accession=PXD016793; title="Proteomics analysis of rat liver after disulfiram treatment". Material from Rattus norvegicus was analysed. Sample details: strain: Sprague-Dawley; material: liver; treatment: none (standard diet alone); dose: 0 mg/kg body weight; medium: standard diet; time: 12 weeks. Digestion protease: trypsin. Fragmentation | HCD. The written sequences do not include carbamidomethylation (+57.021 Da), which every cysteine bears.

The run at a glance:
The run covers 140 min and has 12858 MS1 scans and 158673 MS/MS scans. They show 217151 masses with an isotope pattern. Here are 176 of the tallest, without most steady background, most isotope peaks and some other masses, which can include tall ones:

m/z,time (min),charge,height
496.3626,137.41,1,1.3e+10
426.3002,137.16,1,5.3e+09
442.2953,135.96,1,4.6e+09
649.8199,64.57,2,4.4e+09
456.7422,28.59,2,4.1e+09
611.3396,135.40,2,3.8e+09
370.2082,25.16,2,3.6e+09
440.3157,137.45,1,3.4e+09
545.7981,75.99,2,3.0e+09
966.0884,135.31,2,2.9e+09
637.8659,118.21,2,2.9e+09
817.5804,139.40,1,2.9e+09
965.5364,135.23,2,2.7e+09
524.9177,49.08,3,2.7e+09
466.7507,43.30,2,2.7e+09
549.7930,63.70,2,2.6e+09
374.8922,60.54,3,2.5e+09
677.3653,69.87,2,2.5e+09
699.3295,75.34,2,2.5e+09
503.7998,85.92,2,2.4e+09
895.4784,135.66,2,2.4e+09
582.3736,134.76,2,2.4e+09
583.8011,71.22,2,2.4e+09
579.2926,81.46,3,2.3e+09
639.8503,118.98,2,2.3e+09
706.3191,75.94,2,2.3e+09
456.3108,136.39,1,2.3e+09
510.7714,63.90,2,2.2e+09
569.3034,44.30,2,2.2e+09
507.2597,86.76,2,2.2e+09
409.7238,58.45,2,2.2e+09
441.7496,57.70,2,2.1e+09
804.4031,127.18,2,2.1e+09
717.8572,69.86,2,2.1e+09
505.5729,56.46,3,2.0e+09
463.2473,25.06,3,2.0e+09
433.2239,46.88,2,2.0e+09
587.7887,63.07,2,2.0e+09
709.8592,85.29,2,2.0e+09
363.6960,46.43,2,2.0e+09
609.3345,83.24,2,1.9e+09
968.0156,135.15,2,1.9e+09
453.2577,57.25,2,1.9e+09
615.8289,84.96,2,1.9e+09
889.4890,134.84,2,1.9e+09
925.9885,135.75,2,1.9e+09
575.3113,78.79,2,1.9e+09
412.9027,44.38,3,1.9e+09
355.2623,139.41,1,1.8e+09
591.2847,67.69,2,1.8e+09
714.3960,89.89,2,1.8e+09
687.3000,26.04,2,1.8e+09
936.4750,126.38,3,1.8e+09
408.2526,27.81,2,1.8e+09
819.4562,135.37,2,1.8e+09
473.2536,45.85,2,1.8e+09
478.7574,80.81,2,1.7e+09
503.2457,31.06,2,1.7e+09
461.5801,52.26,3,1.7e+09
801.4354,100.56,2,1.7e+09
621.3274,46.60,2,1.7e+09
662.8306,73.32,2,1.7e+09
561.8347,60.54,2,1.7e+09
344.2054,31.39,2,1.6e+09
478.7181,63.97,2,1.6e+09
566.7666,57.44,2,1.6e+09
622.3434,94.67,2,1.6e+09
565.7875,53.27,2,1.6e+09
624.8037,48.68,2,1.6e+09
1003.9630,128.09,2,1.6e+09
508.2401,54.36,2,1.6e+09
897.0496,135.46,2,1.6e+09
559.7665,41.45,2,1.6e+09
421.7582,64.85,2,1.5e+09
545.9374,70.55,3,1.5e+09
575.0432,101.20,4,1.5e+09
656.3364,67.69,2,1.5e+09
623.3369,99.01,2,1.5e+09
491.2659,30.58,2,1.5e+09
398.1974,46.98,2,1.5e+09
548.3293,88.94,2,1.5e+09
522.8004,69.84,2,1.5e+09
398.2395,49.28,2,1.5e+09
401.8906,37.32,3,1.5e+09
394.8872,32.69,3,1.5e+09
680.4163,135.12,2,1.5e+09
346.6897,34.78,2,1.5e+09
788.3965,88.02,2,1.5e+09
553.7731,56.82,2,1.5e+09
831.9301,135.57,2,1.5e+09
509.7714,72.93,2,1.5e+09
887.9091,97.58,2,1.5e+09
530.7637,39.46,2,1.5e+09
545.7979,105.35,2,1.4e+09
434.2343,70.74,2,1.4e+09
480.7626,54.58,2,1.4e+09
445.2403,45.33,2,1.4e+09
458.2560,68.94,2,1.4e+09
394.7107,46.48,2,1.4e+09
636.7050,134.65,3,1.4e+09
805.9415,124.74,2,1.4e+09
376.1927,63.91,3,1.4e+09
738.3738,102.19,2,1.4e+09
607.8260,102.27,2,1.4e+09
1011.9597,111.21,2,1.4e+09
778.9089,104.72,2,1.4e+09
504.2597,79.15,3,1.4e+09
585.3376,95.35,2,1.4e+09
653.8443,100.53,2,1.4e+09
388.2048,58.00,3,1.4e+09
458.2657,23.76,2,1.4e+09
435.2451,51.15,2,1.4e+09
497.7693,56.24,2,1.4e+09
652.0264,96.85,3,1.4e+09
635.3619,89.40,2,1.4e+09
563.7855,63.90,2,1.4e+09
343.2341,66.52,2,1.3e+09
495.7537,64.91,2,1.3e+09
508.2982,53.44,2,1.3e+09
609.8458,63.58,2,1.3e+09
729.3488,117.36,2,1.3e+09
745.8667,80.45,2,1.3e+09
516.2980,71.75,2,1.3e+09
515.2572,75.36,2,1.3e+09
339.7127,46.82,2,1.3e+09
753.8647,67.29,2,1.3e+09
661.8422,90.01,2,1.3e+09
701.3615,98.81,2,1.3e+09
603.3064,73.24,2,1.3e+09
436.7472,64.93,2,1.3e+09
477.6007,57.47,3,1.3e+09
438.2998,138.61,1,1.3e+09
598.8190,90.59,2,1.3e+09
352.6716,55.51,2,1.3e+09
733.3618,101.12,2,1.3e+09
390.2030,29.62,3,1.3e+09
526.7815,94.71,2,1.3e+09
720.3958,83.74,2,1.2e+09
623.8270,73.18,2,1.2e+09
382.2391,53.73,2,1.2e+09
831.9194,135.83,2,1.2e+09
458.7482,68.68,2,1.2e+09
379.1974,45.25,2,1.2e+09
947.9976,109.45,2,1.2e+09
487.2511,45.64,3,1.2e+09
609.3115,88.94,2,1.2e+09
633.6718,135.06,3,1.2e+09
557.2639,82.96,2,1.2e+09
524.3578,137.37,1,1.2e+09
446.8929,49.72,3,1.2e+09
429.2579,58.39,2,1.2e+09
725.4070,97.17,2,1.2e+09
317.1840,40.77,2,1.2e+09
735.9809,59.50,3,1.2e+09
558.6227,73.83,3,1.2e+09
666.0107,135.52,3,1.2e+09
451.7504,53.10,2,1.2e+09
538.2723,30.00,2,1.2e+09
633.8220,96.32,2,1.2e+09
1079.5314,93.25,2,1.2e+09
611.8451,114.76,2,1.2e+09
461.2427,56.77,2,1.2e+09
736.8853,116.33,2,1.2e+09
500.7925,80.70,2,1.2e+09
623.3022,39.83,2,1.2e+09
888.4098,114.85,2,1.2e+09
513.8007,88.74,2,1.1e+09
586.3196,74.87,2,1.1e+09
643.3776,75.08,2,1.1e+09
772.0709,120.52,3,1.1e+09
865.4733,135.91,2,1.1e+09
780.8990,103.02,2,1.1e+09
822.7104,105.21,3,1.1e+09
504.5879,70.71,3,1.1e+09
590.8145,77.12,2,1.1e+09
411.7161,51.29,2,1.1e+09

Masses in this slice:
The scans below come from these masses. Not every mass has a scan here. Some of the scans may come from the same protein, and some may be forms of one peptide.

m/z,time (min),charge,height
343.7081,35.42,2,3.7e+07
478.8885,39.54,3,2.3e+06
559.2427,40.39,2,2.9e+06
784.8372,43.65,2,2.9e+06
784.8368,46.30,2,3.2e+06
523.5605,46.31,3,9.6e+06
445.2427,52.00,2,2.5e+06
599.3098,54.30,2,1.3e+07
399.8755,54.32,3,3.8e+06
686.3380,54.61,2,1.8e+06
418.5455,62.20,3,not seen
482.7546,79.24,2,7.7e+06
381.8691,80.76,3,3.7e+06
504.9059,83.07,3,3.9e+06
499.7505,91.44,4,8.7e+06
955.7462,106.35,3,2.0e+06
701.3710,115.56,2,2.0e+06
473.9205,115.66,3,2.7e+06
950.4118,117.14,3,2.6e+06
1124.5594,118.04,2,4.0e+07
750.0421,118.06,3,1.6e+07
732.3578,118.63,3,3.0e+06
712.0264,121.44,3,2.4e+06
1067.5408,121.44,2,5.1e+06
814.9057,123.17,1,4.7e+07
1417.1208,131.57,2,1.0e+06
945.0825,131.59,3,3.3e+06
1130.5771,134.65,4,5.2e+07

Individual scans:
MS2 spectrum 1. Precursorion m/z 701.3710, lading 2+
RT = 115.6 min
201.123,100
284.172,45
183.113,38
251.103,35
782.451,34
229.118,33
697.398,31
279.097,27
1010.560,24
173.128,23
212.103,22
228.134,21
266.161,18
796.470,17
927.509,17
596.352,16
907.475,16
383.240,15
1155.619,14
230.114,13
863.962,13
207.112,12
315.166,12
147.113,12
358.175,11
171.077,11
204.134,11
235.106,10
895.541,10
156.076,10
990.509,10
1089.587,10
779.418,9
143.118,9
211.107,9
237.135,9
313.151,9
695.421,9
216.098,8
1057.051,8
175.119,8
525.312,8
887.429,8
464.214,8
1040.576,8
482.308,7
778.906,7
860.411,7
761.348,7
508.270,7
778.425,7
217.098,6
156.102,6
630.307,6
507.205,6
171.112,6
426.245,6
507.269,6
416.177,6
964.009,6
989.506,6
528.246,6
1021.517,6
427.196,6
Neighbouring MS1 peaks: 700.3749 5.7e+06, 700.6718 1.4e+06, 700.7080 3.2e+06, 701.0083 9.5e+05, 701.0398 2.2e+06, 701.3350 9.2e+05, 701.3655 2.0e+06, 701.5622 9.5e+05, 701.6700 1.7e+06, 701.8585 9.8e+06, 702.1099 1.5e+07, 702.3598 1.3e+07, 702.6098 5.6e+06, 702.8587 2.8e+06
Ions assigned: 175.119 is y1 | 426.245 is y4 | 525.312 is y5 | 596.352 is y6 | 695.421 is y7 | 782.451 is y8 | 895.541 is y9 | 1010.560 is y10 | 279.097 is b2 | 507.205 is b4 | 251.103 is a2
Interpretation: DYIDISVAVAT(-18.01)PR
Posterior probability: 0.75
Protein: Dihydrolipoyllysine-residue succinyltransferase component of 2-oxoglutarate dehydrogenase complex, mitochondrial (Dlst, Q01205), if the peptide is right

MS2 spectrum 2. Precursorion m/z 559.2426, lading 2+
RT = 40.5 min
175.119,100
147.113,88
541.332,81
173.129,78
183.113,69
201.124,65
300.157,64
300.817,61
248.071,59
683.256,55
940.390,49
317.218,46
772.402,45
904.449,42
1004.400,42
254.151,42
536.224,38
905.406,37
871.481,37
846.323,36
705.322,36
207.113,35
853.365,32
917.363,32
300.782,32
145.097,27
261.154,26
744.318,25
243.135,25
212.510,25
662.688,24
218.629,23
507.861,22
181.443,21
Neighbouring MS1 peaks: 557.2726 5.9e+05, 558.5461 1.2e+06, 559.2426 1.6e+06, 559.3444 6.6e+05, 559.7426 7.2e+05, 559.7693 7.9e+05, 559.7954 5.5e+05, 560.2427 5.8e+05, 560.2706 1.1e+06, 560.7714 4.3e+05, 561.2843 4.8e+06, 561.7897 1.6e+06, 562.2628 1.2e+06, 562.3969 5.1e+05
Ions assigned: nothing assigned
Interpretation: unassigned

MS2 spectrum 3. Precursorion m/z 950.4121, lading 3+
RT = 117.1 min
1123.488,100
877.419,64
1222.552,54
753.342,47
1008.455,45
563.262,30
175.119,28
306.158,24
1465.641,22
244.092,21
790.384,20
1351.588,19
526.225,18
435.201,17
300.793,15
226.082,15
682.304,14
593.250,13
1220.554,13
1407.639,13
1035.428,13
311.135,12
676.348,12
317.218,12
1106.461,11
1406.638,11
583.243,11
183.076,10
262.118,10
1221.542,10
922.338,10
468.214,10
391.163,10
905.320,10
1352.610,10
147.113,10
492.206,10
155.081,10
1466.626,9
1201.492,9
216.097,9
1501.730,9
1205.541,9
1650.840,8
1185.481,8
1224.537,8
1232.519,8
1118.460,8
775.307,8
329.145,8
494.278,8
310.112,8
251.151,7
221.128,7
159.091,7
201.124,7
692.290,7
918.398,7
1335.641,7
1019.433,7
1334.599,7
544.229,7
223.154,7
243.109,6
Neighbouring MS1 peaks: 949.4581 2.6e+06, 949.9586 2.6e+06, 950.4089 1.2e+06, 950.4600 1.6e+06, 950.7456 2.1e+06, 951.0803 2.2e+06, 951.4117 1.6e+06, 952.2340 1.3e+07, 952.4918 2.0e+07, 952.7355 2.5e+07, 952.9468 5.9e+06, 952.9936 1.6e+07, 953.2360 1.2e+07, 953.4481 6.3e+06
Ions assigned: 175.119 is y1 | 306.158 is y2 | 435.201 is y3 | 563.262 is y4 | 676.348 is y5 | 790.384 is y6 | 877.419 is y7 | 1008.455 is y8 | 1123.488 is y9 | 1222.552 is y10 | 1351.588 is y11 | 1465.641 is y12 | 329.145 is b3 | 544.229 is b5 | 775.307 is b7 | 922.338 is b8 | 1035.428 is b9 | 1106.461 is y9-NH3 | 1205.541 is y10-NH3 | 183.076 is b2-H2O | 311.135 is b3-H2O | 526.225 is b5-H2O | 905.320 is b8-NH3 | 1118.460 is b10-H2O | 216.097 is internal NT | 226.082 is internal NE-H2O | 243.109 is internal QN | 244.092 is internal NE | 262.118 is internal FN | 391.163 is internal FNE | 492.206 is internal TFNE
Interpretation: EAQNTCAM(+15.99)LTTFNEVDMSNIQEMR
Posterior probability: 0.99
Protein: Dihydrolipoyllysine-residue succinyltransferase component of 2-oxoglutarate dehydrogenase complex, mitochondrial (Dlst, Q01205)

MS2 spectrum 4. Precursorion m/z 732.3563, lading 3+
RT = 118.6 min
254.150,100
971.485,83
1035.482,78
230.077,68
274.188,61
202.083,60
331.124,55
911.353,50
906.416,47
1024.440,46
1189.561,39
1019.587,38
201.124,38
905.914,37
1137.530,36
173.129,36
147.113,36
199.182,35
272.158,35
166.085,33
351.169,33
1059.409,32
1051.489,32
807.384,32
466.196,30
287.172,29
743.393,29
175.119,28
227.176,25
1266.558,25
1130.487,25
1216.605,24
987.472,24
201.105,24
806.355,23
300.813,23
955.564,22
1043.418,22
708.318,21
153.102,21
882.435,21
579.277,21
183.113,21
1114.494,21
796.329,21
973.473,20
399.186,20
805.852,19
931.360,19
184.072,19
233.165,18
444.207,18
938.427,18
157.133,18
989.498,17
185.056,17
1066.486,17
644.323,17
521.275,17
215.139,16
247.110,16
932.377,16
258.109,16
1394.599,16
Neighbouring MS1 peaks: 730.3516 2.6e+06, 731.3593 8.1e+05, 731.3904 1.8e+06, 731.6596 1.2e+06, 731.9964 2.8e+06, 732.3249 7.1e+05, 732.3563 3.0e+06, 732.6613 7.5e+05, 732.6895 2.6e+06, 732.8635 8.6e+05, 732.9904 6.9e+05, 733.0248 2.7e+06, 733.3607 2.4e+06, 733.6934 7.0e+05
Ions assigned: 147.113 is y1 | 521.275 is y4 | 796.329 is y6 | 911.353 is y7 | 1024.440 is y8 | 1137.530 is y9 | 1266.558 is y10 | 805.852 is y13²⁺ | 905.914 is y15²⁺ | 272.158 is b3 | 254.150 is b3-H2O | 806.355 is y13²⁺ 13C | 906.416 is y15²⁺ 13C
Interpretation: GTLLSLSEQELLDCDKMDK
Posterior probability: 0.99
Protein: Cathepsin F (Ctsf, Q499S6)

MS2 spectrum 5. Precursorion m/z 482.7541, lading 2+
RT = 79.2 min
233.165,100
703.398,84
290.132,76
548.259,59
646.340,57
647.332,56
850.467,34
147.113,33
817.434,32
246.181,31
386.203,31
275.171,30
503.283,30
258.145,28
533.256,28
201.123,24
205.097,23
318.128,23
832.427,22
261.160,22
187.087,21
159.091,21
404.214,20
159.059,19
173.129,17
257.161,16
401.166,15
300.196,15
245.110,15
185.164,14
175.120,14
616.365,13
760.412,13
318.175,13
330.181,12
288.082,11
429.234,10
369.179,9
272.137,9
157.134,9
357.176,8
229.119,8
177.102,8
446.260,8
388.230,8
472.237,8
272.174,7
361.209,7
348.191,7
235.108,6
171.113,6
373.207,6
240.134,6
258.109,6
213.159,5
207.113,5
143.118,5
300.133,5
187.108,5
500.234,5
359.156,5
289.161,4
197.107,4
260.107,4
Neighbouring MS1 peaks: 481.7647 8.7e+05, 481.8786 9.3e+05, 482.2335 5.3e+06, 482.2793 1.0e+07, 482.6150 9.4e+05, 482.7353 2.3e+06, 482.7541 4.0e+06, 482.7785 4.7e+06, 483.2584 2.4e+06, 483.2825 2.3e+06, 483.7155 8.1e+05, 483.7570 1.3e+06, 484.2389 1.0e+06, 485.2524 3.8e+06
Ions assigned: 175.120 is y1 | 289.161 is y2 | 388.230 is y3 | 548.259 is y4 | 647.332 is y5 | 760.412 is y6 | 817.434 is y7 | 205.097 is b2 | 272.137 is y2-NH3 | 187.087 is b2-H2O | 177.102 is a2
Interpretation: FGLVCVNR
Posterior probability: 0.99
Protein: Nicotinamide-nucleotide adenylyltransferase (Nmnat3, F7F588)

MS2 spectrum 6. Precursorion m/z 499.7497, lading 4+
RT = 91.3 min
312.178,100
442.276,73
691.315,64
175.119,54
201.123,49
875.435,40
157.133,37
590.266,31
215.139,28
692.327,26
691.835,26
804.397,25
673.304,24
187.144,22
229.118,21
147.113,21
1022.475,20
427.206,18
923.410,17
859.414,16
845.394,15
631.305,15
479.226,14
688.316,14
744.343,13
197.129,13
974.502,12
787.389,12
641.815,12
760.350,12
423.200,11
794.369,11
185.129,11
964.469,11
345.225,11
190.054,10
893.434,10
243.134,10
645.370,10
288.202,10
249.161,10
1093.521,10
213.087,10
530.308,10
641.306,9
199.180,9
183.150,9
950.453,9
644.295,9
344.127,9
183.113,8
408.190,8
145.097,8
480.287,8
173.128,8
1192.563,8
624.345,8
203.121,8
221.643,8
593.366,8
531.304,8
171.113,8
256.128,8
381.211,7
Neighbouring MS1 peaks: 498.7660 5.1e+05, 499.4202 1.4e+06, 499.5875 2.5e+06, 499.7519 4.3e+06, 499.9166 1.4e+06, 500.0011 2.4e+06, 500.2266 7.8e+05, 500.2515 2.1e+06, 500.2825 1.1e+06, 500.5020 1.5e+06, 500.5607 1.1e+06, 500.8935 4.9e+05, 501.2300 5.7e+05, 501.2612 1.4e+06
Ions assigned: 175.119 is y1 | 312.178 is y2 | 427.206 is y3 | 590.266 is y4 | 691.315 is y5 | 804.397 is y6 | 875.435 is y7 | 974.502 is y8 | 229.118 is b2 | 859.414 is b7 | 1022.475 is b8 | 673.304 is y5-H2O | 201.123 is a2 | 157.133 is internal AL-CO | 171.113 is internal VA | 185.129 is internal AL | 187.144 is internal LT-CO | 197.129 is internal LT-H2O | 215.139 is internal LT
Interpretation: VEVRPMM(+15.99)YVALTYDHR
Posterior probability: 0.55
Lower-ranked matches: VEVRPM(+15.99)MYVALTYDHR - 0.45
The peaks do not settle the modification site.
Protein: Dihydrolipoyllysine-residue succinyltransferase component of 2-oxoglutarate dehydrogenase complex, mitochondrial (Dlst, Q01205)

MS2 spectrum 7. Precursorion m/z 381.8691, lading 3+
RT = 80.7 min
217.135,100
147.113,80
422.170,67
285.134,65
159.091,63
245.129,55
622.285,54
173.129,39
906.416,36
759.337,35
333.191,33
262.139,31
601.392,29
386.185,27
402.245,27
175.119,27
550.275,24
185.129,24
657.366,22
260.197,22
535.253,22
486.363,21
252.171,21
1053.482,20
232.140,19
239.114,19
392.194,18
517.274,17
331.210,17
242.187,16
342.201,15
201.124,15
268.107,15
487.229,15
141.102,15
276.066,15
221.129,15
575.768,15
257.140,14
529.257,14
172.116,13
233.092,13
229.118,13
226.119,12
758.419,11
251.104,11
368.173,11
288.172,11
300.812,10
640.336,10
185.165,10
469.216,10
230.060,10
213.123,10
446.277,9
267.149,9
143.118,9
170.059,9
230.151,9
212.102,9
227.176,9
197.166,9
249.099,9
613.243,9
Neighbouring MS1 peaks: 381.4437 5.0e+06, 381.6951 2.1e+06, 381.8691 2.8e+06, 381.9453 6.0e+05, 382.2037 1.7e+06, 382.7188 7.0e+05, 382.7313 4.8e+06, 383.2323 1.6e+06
Ions assigned: 147.113 is y1 | 333.191 is y2 | 446.277 is y3 | 657.366 is y5 | 758.419 is y6 | 386.185 is b3 | 487.229 is b4 | 368.173 is b3-H2O | 469.216 is b4-H2O | 221.129 is a2 | 159.091 is immonium W
Interpretation: TFHTPNLWK
Posterior probability: 0.98
Protein: Nicotinamide-nucleotide adenylyltransferase (Nmnat3, F7F588)
Likely co-fragmented peptide: MIKPFFHSLCDK, 4+, precursor 381.44. Ions: 262.139 is y2 | 422.170 is y3 | 535.253 is y4 | 622.285 is y5 | 906.416 is y7 | 1053.482 is y8

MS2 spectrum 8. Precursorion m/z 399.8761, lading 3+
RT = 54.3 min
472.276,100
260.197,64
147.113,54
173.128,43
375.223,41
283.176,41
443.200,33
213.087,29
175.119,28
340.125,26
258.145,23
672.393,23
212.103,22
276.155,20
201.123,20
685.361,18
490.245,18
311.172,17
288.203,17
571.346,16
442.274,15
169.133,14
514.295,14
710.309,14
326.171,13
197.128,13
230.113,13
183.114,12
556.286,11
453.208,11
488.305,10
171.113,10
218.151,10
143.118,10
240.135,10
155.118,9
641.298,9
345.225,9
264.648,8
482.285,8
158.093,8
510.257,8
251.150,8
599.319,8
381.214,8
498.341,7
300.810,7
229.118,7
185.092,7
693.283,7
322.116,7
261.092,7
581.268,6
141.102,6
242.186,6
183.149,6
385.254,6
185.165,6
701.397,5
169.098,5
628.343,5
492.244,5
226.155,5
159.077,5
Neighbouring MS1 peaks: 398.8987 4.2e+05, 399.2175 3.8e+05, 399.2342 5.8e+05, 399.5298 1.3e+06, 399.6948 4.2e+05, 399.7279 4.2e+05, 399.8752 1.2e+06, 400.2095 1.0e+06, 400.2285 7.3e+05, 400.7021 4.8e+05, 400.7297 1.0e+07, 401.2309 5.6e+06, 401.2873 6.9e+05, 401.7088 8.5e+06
Ions assigned: 147.113 is y1 | 276.155 is y2 | 375.223 is y3 | 488.305 is y4 | 340.125 is b3 | 453.208 is b4 | 581.268 is b5 | 710.309 is b6 | 258.145 is y2-H2O | 322.116 is b3-H2O | 693.283 is b6-NH3
Interpretation: DSHIQEIVEK
Posterior probability: 0.99
Protein: Nicotinamide-nucleotide adenylyltransferase (Nmnat3, F7F588)
Likely co-fragmented peptide: GRNDLMEYAK, 3+, precursor 399.53. Ions: 218.151 is y2 | 381.214 is y3 | 443.200 is b4 | 510.257 is y4 | 556.286 is b5 | 641.298 is y5

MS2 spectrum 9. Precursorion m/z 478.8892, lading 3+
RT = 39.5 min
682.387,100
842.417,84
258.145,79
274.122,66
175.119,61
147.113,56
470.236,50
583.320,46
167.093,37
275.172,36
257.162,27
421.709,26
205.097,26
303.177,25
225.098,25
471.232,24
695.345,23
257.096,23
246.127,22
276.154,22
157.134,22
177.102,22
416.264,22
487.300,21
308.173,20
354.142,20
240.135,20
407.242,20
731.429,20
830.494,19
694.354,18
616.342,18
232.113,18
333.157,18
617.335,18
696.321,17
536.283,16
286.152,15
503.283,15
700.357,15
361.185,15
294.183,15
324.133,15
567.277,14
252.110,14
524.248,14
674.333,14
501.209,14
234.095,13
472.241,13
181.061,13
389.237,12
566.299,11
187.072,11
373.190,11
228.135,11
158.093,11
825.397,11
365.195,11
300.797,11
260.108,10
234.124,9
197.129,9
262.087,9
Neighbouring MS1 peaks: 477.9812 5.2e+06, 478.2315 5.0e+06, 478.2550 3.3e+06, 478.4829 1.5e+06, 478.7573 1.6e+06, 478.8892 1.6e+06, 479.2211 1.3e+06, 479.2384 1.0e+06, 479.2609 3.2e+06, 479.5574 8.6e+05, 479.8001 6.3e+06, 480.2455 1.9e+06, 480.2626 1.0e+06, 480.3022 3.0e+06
Ions assigned: 147.113 is y1 | 276.154 is y2 | 389.237 is y3 | 503.283 is y4 | 225.098 is b2 | 354.142 is b3 | 501.209 is b4 | 258.145 is y2-H2O
Interpretation: SHEFTNSENLEK
Posterior probability: 0.99
Protein: Protein mono-ADP-ribosyltransferase PARP12 (Parp12, A6IET7)

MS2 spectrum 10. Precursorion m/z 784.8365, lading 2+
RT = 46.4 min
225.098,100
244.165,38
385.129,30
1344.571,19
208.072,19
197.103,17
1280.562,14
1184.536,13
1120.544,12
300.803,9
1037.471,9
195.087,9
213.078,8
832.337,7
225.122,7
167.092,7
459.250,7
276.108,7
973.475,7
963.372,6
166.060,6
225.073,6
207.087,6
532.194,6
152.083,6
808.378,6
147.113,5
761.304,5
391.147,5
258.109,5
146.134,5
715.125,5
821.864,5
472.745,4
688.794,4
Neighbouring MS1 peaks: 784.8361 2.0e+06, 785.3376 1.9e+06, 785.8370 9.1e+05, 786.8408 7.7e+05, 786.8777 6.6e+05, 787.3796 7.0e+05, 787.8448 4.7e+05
Ions assigned: 147.113 is y1 | 244.165 is y2 | 459.250 is y4 | 808.378 is y7 | 1037.471 is y9 | 1184.536 is y10 | 1344.571 is y11 | 225.098 is b2 | 385.129 is b3 | 532.194 is b4 | 761.304 is b6 | 832.337 is b7 | 963.372 is b8 | 973.475 is y9-CH4SO | 1120.544 is y10-CH4SO | 207.087 is b2-H2O | 197.103 is a2
Interpretation: SHCFTQAMM(+15.99)SQPK
Posterior probability: 0.85
Lower-ranked matches: SHCFTQAM(+15.99)MSQPK - 0.10
The peaks do not settle the modification site.
Protein: Phosphatidylethanolamine N-methyltransferase (Pemt, Q08388)

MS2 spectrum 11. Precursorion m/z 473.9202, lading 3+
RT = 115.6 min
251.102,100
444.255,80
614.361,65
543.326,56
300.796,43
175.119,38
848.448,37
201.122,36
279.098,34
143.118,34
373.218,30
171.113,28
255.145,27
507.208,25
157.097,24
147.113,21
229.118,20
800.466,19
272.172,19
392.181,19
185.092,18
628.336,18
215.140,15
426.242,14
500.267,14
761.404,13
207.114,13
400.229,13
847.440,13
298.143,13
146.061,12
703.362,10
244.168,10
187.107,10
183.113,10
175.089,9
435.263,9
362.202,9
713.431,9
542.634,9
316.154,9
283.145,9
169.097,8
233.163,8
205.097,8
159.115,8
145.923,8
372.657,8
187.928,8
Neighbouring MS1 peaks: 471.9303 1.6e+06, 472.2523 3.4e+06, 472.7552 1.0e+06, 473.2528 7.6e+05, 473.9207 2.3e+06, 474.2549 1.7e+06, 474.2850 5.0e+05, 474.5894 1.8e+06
Ions assigned: 175.119 is y1 | 272.172 is y2 | 373.218 is y3 | 444.255 is y4 | 543.326 is y5 | 614.361 is y6 | 713.431 is y7 | 800.466 is y8 | 279.098 is b2 | 392.181 is b3 | 507.208 is b4 | 255.145 is y2-NH3 | 426.242 is y4-H2O | 251.102 is a2 | 143.118 is internal VA-CO | 169.097 is internal SV-H2O | 171.113 is internal VA | 183.113 is internal IS-H2O | 187.107 is internal SV | 201.122 is internal IS | 229.118 is internal ID
Interpretation: DYIDISVAVATPR
Posterior probability: 0.99
Protein: Dihydrolipoyllysine-residue succinyltransferase component of 2-oxoglutarate dehydrogenase complex, mitochondrial (Dlst, Q01205)

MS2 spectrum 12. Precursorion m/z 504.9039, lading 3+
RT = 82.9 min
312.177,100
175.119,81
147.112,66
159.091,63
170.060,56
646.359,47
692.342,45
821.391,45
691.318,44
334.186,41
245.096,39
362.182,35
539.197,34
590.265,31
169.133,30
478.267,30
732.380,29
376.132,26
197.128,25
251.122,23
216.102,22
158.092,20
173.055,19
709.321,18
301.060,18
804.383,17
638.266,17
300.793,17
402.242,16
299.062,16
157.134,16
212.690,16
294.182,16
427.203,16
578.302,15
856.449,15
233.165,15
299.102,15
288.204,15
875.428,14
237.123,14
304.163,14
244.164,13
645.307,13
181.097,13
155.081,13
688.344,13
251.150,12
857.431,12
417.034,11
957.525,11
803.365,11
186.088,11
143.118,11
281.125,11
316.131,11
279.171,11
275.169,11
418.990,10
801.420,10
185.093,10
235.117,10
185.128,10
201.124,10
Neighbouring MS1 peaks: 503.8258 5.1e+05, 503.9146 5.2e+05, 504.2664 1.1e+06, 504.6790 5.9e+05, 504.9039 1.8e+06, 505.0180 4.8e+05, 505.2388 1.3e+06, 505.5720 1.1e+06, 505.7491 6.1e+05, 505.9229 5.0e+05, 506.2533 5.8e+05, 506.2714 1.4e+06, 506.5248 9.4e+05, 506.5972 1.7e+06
Ions assigned: 175.119 is y1 | 312.177 is y2 | 427.203 is y3 | 590.265 is y4 | 691.318 is y5 | 875.428 is y7 | 245.096 is b2 | 376.132 is b3 | 539.197 is b4 | 638.266 is b5 | 158.092 is y1-NH3 | 857.431 is y7-H2O | 181.097 is b2-CH4SO | 645.307 is b6-CH4SO | 804.383 is b7-H2O
Interpretation: PM(+15.99)MYVALTYDHR
Posterior probability: 0.90
Protein: Dihydrolipoyllysine-residue succinyltransferase component of 2-oxoglutarate dehydrogenase complex, mitochondrial (Dlst, Q01205)

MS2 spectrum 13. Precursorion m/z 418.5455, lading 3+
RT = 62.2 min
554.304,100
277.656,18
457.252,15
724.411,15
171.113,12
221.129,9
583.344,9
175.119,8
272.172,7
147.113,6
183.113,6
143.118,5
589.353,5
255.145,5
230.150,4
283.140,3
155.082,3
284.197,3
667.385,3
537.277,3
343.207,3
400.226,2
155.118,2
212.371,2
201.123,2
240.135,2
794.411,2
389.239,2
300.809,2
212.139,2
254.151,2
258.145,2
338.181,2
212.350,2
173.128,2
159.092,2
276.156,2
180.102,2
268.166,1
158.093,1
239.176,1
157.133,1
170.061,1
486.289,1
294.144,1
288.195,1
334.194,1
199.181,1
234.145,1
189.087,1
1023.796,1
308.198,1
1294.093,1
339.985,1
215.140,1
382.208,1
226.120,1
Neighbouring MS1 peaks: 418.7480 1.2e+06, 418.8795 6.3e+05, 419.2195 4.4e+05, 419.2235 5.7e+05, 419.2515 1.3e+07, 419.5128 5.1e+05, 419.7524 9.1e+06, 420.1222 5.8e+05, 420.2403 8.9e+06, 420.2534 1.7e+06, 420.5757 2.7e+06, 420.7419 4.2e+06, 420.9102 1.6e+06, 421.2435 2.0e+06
Ions assigned: 175.119 is y1 | 554.304 is y4 | 277.656 is y4²⁺ | 667.385 is y5 | 334.194 is y5²⁺ | 724.411 is y6 | 158.093 is y1-NH3 | 537.277 is y4-NH3 | 143.118 is internal GI-CO | 171.113 is internal GI
Interpretation: QSNAEGIHLER
Posterior probability: 0.90
Protein: FRY like transcription coactivator (Fryl, D3ZQY4)

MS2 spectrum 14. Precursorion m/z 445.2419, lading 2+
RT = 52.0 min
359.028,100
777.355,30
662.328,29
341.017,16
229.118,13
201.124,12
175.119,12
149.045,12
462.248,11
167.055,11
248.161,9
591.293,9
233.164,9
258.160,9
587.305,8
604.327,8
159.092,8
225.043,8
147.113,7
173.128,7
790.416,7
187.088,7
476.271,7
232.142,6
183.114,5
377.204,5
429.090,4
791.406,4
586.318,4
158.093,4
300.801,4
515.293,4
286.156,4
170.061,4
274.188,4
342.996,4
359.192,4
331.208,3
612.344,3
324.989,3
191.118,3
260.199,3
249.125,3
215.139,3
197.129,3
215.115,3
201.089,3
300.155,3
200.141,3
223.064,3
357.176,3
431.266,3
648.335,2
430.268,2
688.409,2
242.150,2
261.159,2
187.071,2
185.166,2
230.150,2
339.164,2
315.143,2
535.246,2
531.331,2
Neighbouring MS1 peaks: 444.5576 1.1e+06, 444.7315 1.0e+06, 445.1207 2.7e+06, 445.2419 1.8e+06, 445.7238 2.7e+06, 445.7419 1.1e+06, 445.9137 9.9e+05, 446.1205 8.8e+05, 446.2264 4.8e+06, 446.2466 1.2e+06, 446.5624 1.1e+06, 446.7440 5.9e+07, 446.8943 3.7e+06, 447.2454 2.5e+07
Ions assigned: 147.113 is y1 | 248.161 is y2 | 377.204 is y3 | 476.271 is y4 | 604.327 is y5 | 790.416 is y6 | 286.156 is b2 | 230.150 is y2-H2O | 359.192 is y3-H2O | 586.318 is y5-H2O | 587.305 is y5-NH3 | 258.160 is a2 | 159.092 is immonium W
Interpretation: VWQVETK
Posterior probability: 0.99
Protein: Angio-associated, migratory cell protein (Aamp, G3V7V2)

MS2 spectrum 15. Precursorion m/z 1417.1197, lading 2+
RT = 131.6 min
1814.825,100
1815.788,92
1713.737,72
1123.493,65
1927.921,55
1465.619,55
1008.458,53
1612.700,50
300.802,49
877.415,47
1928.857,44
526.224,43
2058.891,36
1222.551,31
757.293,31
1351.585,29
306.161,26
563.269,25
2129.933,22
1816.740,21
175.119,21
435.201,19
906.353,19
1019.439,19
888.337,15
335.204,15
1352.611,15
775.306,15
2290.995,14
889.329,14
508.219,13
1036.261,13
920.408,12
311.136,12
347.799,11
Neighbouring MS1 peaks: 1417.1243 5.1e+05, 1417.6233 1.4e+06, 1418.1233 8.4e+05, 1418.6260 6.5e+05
Compared with scan 3, the neutral mass is about 15.99 Da lighter. Recurring here: that scan's y3, y4, y7, y8, y9, y10, y11 and y12. Shifted by that mass: that scan's b8 to 906.353, b9 to 1019.439.
Ions assigned: 175.119 is y1 | 306.161 is y2 | 435.201 is y3 | 563.269 is y4 | 877.415 is y7 | 1008.458 is y8 | 1123.493 is y9 | 1222.551 is y10 | 1351.585 is y11 | 1465.619 is y12 | 1612.700 is y13 | 1713.737 is y14 | 1814.825 is y15 | 1927.921 is y16 | 2058.891 is y17 | 2129.933 is y18 | 1352.611 is y23²⁺ | 775.306 is b7 | 906.353 is b8 | 1019.439 is b9 | 311.136 is b3-H2O | 526.224 is b5-H2O | 757.293 is b7-H2O | 888.337 is b8-H2O | 889.329 is b8-NH3
Interpretation: EAQNTCAMLTTFNEVDMSNIQEMR
Posterior probability: 0.99
Protein: Dihydrolipoyllysine-residue succinyltransferase component of 2-oxoglutarate dehydrogenase complex, mitochondrial (Dlst, Q01205)

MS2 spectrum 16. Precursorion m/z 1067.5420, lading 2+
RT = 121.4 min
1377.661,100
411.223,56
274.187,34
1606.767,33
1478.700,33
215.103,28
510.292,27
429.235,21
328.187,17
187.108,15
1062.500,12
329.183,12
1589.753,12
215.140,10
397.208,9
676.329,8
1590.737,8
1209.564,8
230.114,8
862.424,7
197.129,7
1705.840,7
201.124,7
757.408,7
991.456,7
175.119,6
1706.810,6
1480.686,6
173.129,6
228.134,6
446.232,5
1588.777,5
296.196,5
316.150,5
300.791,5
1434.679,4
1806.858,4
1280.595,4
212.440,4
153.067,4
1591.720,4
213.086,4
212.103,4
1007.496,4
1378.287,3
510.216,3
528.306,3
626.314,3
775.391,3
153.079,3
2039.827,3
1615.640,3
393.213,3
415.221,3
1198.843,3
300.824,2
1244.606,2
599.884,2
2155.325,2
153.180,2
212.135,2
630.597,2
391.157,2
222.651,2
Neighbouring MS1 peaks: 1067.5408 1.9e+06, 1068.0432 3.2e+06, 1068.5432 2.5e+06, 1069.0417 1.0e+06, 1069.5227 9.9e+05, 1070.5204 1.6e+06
Ions assigned: 175.119 is y1 | 274.187 is y2 | 446.232 is y4 | 676.329 is y6 | 775.391 is y7 | 862.424 is y8 | 991.456 is y9 | 1062.500 is y10 | 1209.564 is y11 | 1280.595 is y12 | 1377.661 is y13 | 1478.700 is y14 | 1606.767 is y15 | 1705.840 is y16 | 1806.858 is y17 | 215.103 is b2 | 328.187 is b3 | 429.235 is b4 | 528.306 is b5 | 757.408 is b7 | 1588.777 is y15-H2O | 1589.753 is y15-NH3 | 411.223 is b4-H2O | 510.292 is b5-H2O | 187.108 is a2 | 173.129 is internal TV-CO | 197.129 is internal IT-H2O | 201.124 is internal TV | 212.103 is internal QT-H2O | 215.140 is internal IT | 228.134 is internal VQ | 230.114 is internal QT | 316.150 is internal ESV | 329.183 is internal TVQ
Interpretation: DVITVQTPAFAESVTEGDVR
Posterior probability: 0.99
Protein: Dihydrolipoyllysine-residue succinyltransferase component of 2-oxoglutarate dehydrogenase complex, mitochondrial (Dlst, Q01205)

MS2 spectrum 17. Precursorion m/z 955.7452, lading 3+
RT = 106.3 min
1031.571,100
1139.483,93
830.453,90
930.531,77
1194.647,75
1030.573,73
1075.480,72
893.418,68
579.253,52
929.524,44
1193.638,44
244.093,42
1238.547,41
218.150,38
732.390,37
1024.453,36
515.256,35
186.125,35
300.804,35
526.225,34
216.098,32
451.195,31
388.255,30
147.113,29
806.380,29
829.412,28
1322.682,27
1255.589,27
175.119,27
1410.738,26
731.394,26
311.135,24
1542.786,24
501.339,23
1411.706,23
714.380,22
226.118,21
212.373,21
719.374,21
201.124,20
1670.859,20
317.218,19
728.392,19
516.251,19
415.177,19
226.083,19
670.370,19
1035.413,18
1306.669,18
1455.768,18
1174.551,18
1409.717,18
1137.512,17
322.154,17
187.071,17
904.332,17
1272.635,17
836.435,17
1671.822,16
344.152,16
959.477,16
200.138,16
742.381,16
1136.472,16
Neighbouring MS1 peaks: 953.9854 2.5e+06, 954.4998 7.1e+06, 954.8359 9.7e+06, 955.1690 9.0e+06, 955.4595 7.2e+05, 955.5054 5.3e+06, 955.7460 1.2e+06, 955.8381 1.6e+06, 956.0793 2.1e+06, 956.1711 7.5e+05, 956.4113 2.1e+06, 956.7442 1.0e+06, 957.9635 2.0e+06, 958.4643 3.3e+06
Against scan 3, this peptide measures about 16.00 Da heavier. Recurring here: that scan's b9 and y1. Shifted by that mass: that scan's y2 to 322.154, y3 to 451.195, y4 to 579.253, y6 to 806.380, y7 to 893.418.
Ions assigned: 175.119 is y1 | 322.154 is y2 | 451.195 is y3 | 579.253 is y4 | 806.380 is y6 | 893.418 is y7 | 1024.453 is y8 | 1139.483 is y9 | 1238.547 is y10 | 1035.413 is b9 | 1136.472 is b10 | 515.256 is y4-CH4SO | 742.381 is y6-CH4SO | 829.412 is y7-CH4SO | 1075.480 is y9-CH4SO | 1174.551 is y10-CH4SO | 311.135 is b3-H2O | 526.225 is b5-H2O | 904.332 is b8-H2O
Interpretation: EAQNTCAM(+15.99)LTTFNEVDMSNIQEM(+15.99)R
Posterior probability: 0.90
Protein: Dihydrolipoyllysine-residue succinyltransferase component of 2-oxoglutarate dehydrogenase complex, mitochondrial (Dlst, Q01205)
Likely co-fragmented peptide: GKPIHHFISTSTFSQYTVVDDIAVAK, 3+, precursor 954.50. Ions: 147.113 is y1 | 186.125 is b2 | 218.150 is y2 | 317.218 is y3 | 388.255 is y4 | 501.339 is y5 | 731.394 is y7 | 929.524 is y9 | 930.531 is b8 | 1030.573 is y10 | 1193.638 is y11

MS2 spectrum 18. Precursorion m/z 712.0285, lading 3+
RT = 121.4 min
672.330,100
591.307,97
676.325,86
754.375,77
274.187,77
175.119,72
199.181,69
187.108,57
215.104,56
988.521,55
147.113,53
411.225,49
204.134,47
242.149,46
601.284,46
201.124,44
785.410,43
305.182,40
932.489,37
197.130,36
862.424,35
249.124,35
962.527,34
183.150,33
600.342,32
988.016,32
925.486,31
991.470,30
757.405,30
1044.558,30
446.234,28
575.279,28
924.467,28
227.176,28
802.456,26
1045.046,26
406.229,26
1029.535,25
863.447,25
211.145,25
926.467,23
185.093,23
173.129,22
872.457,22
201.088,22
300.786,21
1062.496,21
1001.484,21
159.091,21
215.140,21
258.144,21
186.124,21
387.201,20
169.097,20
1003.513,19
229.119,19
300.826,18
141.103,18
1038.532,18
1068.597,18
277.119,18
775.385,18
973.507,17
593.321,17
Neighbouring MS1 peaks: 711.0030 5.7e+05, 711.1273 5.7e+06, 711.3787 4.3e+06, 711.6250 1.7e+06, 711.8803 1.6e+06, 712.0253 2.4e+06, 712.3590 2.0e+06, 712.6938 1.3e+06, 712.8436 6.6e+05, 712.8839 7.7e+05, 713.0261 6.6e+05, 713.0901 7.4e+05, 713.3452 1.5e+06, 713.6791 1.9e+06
The same neutral mass as scan 16, at another charge and at about the same time. The peaks in common include scan 16's y1, y2, y4, y6, y7, y8, y9 and y10.
Ions assigned: 175.119 is y1 | 274.187 is y2 | 446.234 is y4 | 575.279 is y5 | 676.325 is y6 | 775.385 is y7 | 862.424 is y8 | 991.470 is y9 | 1062.496 is y10 | 215.104 is b2 | 757.405 is b7 | 925.486 is b9 | 411.225 is b4-H2O | 187.108 is a2 | 387.201 is internal PAFA
Interpretation: DVITVQTPAFAESVTEGDVR
Posterior probability: 0.99
Protein: Dihydrolipoyllysine-residue succinyltransferase component of 2-oxoglutarate dehydrogenase complex, mitochondrial (Dlst, Q01205)

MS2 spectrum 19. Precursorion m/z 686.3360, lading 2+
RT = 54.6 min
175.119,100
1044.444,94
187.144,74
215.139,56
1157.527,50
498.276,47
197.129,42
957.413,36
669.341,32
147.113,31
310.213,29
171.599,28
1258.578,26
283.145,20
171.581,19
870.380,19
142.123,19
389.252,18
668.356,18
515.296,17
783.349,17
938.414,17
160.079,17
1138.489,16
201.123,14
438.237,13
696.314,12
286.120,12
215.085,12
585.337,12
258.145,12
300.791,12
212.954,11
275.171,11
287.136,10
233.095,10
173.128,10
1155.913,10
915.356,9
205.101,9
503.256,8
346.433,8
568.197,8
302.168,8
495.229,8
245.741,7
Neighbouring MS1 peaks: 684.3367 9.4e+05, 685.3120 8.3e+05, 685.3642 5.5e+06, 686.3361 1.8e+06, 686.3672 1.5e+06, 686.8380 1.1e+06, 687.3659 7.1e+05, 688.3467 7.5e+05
Ions assigned: 147.113 is y1 | 275.171 is y2 | 438.237 is y3 | 696.314 is y5 | 783.349 is y6 | 870.380 is y7 | 957.413 is y8 | 1044.444 is y9 | 1157.527 is y10 | 1258.578 is y11 | 215.139 is b2 | 258.145 is y2-NH3 | 197.129 is b2-H2O | 310.213 is b3-H2O | 187.144 is a2 | 173.128 is internal LS-CO | 201.123 is internal LS | 302.168 is internal TLS
Interpretation: ITLSSSSEEYQK
Posterior probability: 0.99
Protein: Protein mono-ADP-ribosyltransferase PARP12 (Parp12, A6IET7)

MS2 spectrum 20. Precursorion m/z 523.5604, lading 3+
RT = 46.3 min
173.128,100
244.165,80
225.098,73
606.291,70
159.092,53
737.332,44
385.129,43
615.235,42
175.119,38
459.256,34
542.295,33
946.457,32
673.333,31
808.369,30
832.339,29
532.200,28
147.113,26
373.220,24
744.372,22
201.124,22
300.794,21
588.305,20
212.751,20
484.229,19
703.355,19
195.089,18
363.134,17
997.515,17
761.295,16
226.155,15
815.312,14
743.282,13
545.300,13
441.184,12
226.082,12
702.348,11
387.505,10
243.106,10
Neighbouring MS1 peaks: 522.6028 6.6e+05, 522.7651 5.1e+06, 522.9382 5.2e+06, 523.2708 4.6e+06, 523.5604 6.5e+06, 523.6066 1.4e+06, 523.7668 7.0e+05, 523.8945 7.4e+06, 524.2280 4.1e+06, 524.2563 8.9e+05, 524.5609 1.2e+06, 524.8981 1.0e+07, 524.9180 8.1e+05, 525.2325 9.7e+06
The same neutral mass as scan 10, in a different charge state and at about the same time. Shared peaks include scan 10's b2, b3, b4, b7, y1, y2, y4 and y7.
Ions assigned: 147.113 is y1 | 244.165 is y2 | 459.256 is y4 | 606.291 is y5 | 737.332 is y6 | 808.369 is y7 | 225.098 is b2 | 385.129 is b3 | 532.200 is b4 | 832.339 is b7 | 226.155 is y2-H2O | 542.295 is y5-CH4SO | 673.333 is y6-CH4SO | 744.372 is y7-CH4SO | 615.235 is b5-H2O | 815.312 is b7-NH3 | 363.134 is internal M(+15.99)SQ
Interpretation: SHCFTQAMM(+15.99)SQPK
Posterior probability: 0.98
Protein: Phosphatidylethanolamine N-methyltransferase (Pemt, Q08388)

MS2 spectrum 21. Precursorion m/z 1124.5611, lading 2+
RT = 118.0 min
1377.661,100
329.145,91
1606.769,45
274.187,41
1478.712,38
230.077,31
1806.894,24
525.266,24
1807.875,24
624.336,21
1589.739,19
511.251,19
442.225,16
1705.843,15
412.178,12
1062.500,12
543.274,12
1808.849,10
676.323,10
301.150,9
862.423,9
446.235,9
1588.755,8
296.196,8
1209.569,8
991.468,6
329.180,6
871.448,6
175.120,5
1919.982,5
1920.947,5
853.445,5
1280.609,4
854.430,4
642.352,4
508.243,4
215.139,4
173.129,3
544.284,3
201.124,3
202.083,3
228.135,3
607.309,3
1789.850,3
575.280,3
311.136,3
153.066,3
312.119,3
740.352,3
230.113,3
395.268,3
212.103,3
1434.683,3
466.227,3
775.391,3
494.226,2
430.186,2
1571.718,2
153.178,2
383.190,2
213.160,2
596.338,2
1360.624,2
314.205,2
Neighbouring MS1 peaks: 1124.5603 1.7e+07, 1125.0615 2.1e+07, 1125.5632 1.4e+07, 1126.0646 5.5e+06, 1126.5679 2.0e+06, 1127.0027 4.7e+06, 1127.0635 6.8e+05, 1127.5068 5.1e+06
Relative to scan 16, the neutral mass is about 114.04 Da heavier. Recurring here: that scan's y10, y11, y12, y13, y14, y15, y16 and y17. Moved by the same mass: that scan's b2 to 329.145 (b3 here), b3 to 442.225 (b4 here), b4 to 543.274 (b5 here), b5 to 642.352 (b6 here), b7 to 871.448 (b8 here).
Ions assigned: 175.120 is y1 | 274.187 is y2 | 446.235 is y4 | 575.280 is y5 | 676.323 is y6 | 775.391 is y7 | 862.423 is y8 | 991.468 is y9 | 1062.500 is y10 | 1209.569 is y11 | 1280.609 is y12 | 1377.661 is y13 | 1478.712 is y14 | 1606.769 is y15 | 1705.843 is y16 | 1806.894 is y17 | 1919.982 is y18 | 230.077 is b2 | 329.145 is b3 | 442.225 is b4 | 543.274 is b5 | 642.352 is b6 | 871.448 is b8 | 1360.624 is y13-NH3 | 1588.755 is y15-H2O | 1589.739 is y15-NH3 | 1789.850 is y17-NH3 | 311.136 is b3-H2O | 312.119 is b3-NH3 | 525.266 is b5-H2O | 624.336 is b6-H2O | 853.445 is b8-H2O | 854.430 is b8-NH3 | 202.083 is a2 | 301.150 is a3 | 173.129 is internal TV-CO | 201.124 is internal TV | 212.103 is internal QT-H2O | 213.160 is internal VI | 215.139 is internal IT | 228.135 is internal VQ | 230.113 is internal QT | 296.196 is internal VIT-H2O | 314.205 is internal VIT | 329.180 is internal TVQ
Interpretation: NDVITVQTPAFAESVTEGDVR
Posterior probability: 0.99
Protein: Dihydrolipoyllysine-residue succinyltransferase component of 2-oxoglutarate dehydrogenase complex, mitochondrial (Dlst, Q01205)

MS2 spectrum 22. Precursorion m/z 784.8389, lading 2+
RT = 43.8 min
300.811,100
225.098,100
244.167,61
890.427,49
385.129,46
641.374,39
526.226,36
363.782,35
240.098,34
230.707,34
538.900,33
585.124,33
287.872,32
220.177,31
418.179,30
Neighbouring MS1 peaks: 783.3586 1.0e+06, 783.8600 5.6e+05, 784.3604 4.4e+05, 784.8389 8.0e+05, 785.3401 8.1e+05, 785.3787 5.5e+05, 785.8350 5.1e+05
Same neutral mass as scan 20, in a different charge state, but 3 min earlier. A modification may sit on another residue here, which would move the fragments between the two sites. Shared peaks include that scan's b2, b3 and y2.
Ions assigned: 244.167 is y2 | 225.098 is b2 | 385.129 is b3
Interpretation: SHCFTQAM(+15.99)MSQPK
Posterior probability: 0.60
Lower-ranked matches: SHCFTQAMM(+15.99)SQPK - 0.30
The peaks do not settle the modification site.
Protein: Phosphatidylethanolamine N-methyltransferase (Pemt, Q08388)

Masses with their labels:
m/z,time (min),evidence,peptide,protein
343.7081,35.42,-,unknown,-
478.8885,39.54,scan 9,SHEFTNSENLEK,Parp12
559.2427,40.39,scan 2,unknown,-
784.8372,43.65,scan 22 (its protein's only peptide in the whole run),SHCFTQAM(+15.99)MSQPK (site uncertain),Pemt (rests on one peptide)
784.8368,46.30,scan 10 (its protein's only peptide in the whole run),SHCFTQAMM(+15.99)SQPK (site uncertain),Pemt (rests on one peptide)
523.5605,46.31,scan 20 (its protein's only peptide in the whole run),SHCFTQAMM(+15.99)SQPK,Pemt (rests on one peptide)
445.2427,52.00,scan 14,VWQVETK,Aamp
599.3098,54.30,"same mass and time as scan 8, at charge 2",DSHIQEIVEK,Nmnat3
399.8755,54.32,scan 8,DSHIQEIVEK,Nmnat3
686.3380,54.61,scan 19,ITLSSSSEEYQK,Parp12
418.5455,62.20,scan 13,QSNAEGIHLER,Fryl
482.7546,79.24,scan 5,FGLVCVNR,Nmnat3
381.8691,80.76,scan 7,TFHTPNLWK,Nmnat3
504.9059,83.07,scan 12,PM(+15.99)MYVALTYDHR,Dlst
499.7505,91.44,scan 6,VEVRPMM(+15.99)YVALTYDHR (site uncertain),Dlst
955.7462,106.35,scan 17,EAQNTCAM(+15.99)LTTFNEVDMSNIQEM(+15.99)R,Dlst
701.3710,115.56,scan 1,DYIDISVAVAT(-18.01)PR (uncertain),"Dlst, if the peptide is right"
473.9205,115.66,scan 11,DYIDISVAVATPR,Dlst
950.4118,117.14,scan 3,EAQNTCAM(+15.99)LTTFNEVDMSNIQEMR,Dlst
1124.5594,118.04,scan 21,NDVITVQTPAFAESVTEGDVR,Dlst
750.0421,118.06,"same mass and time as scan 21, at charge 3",NDVITVQTPAFAESVTEGDVR,Dlst
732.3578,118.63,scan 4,GTLLSLSEQELLDCDKMDK,Ctsf
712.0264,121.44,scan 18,DVITVQTPAFAESVTEGDVR,Dlst
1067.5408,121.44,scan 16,DVITVQTPAFAESVTEGDVR,Dlst
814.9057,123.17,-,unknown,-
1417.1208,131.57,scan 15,EAQNTCAMLTTFNEVDMSNIQEMR,Dlst
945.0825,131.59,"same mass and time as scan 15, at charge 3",EAQNTCAMLTTFNEVDMSNIQEMR,Dlst
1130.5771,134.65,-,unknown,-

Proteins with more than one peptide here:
- Scans 3, 6, 11, 12, 15, 16, 17, 18 and 21: 6 peptides of Dihydrolipoyllysine-residue succinyltransferase component of 2-oxoglutarate dehydrogenase complex, mitochondrial (Dlst, Q01205). These scans cover residues 69-89, 241-264, 314-326 and 411-426 of its 454 residues. Scan 1 may belong here too.
- Scans 5, 7 and 8: 3 peptides of Nicotinamide-nucleotide adenylyltransferase (Nmnat3, F7F588). These scans cover residues 140-166 of its 245 residues.
- Scans 9 and 19: 2 peptides of Protein mono-ADP-ribosyltransferase PARP12 (Parp12, A6IET7). These scans cover residues 204-215 and 506-517 of its 706 residues.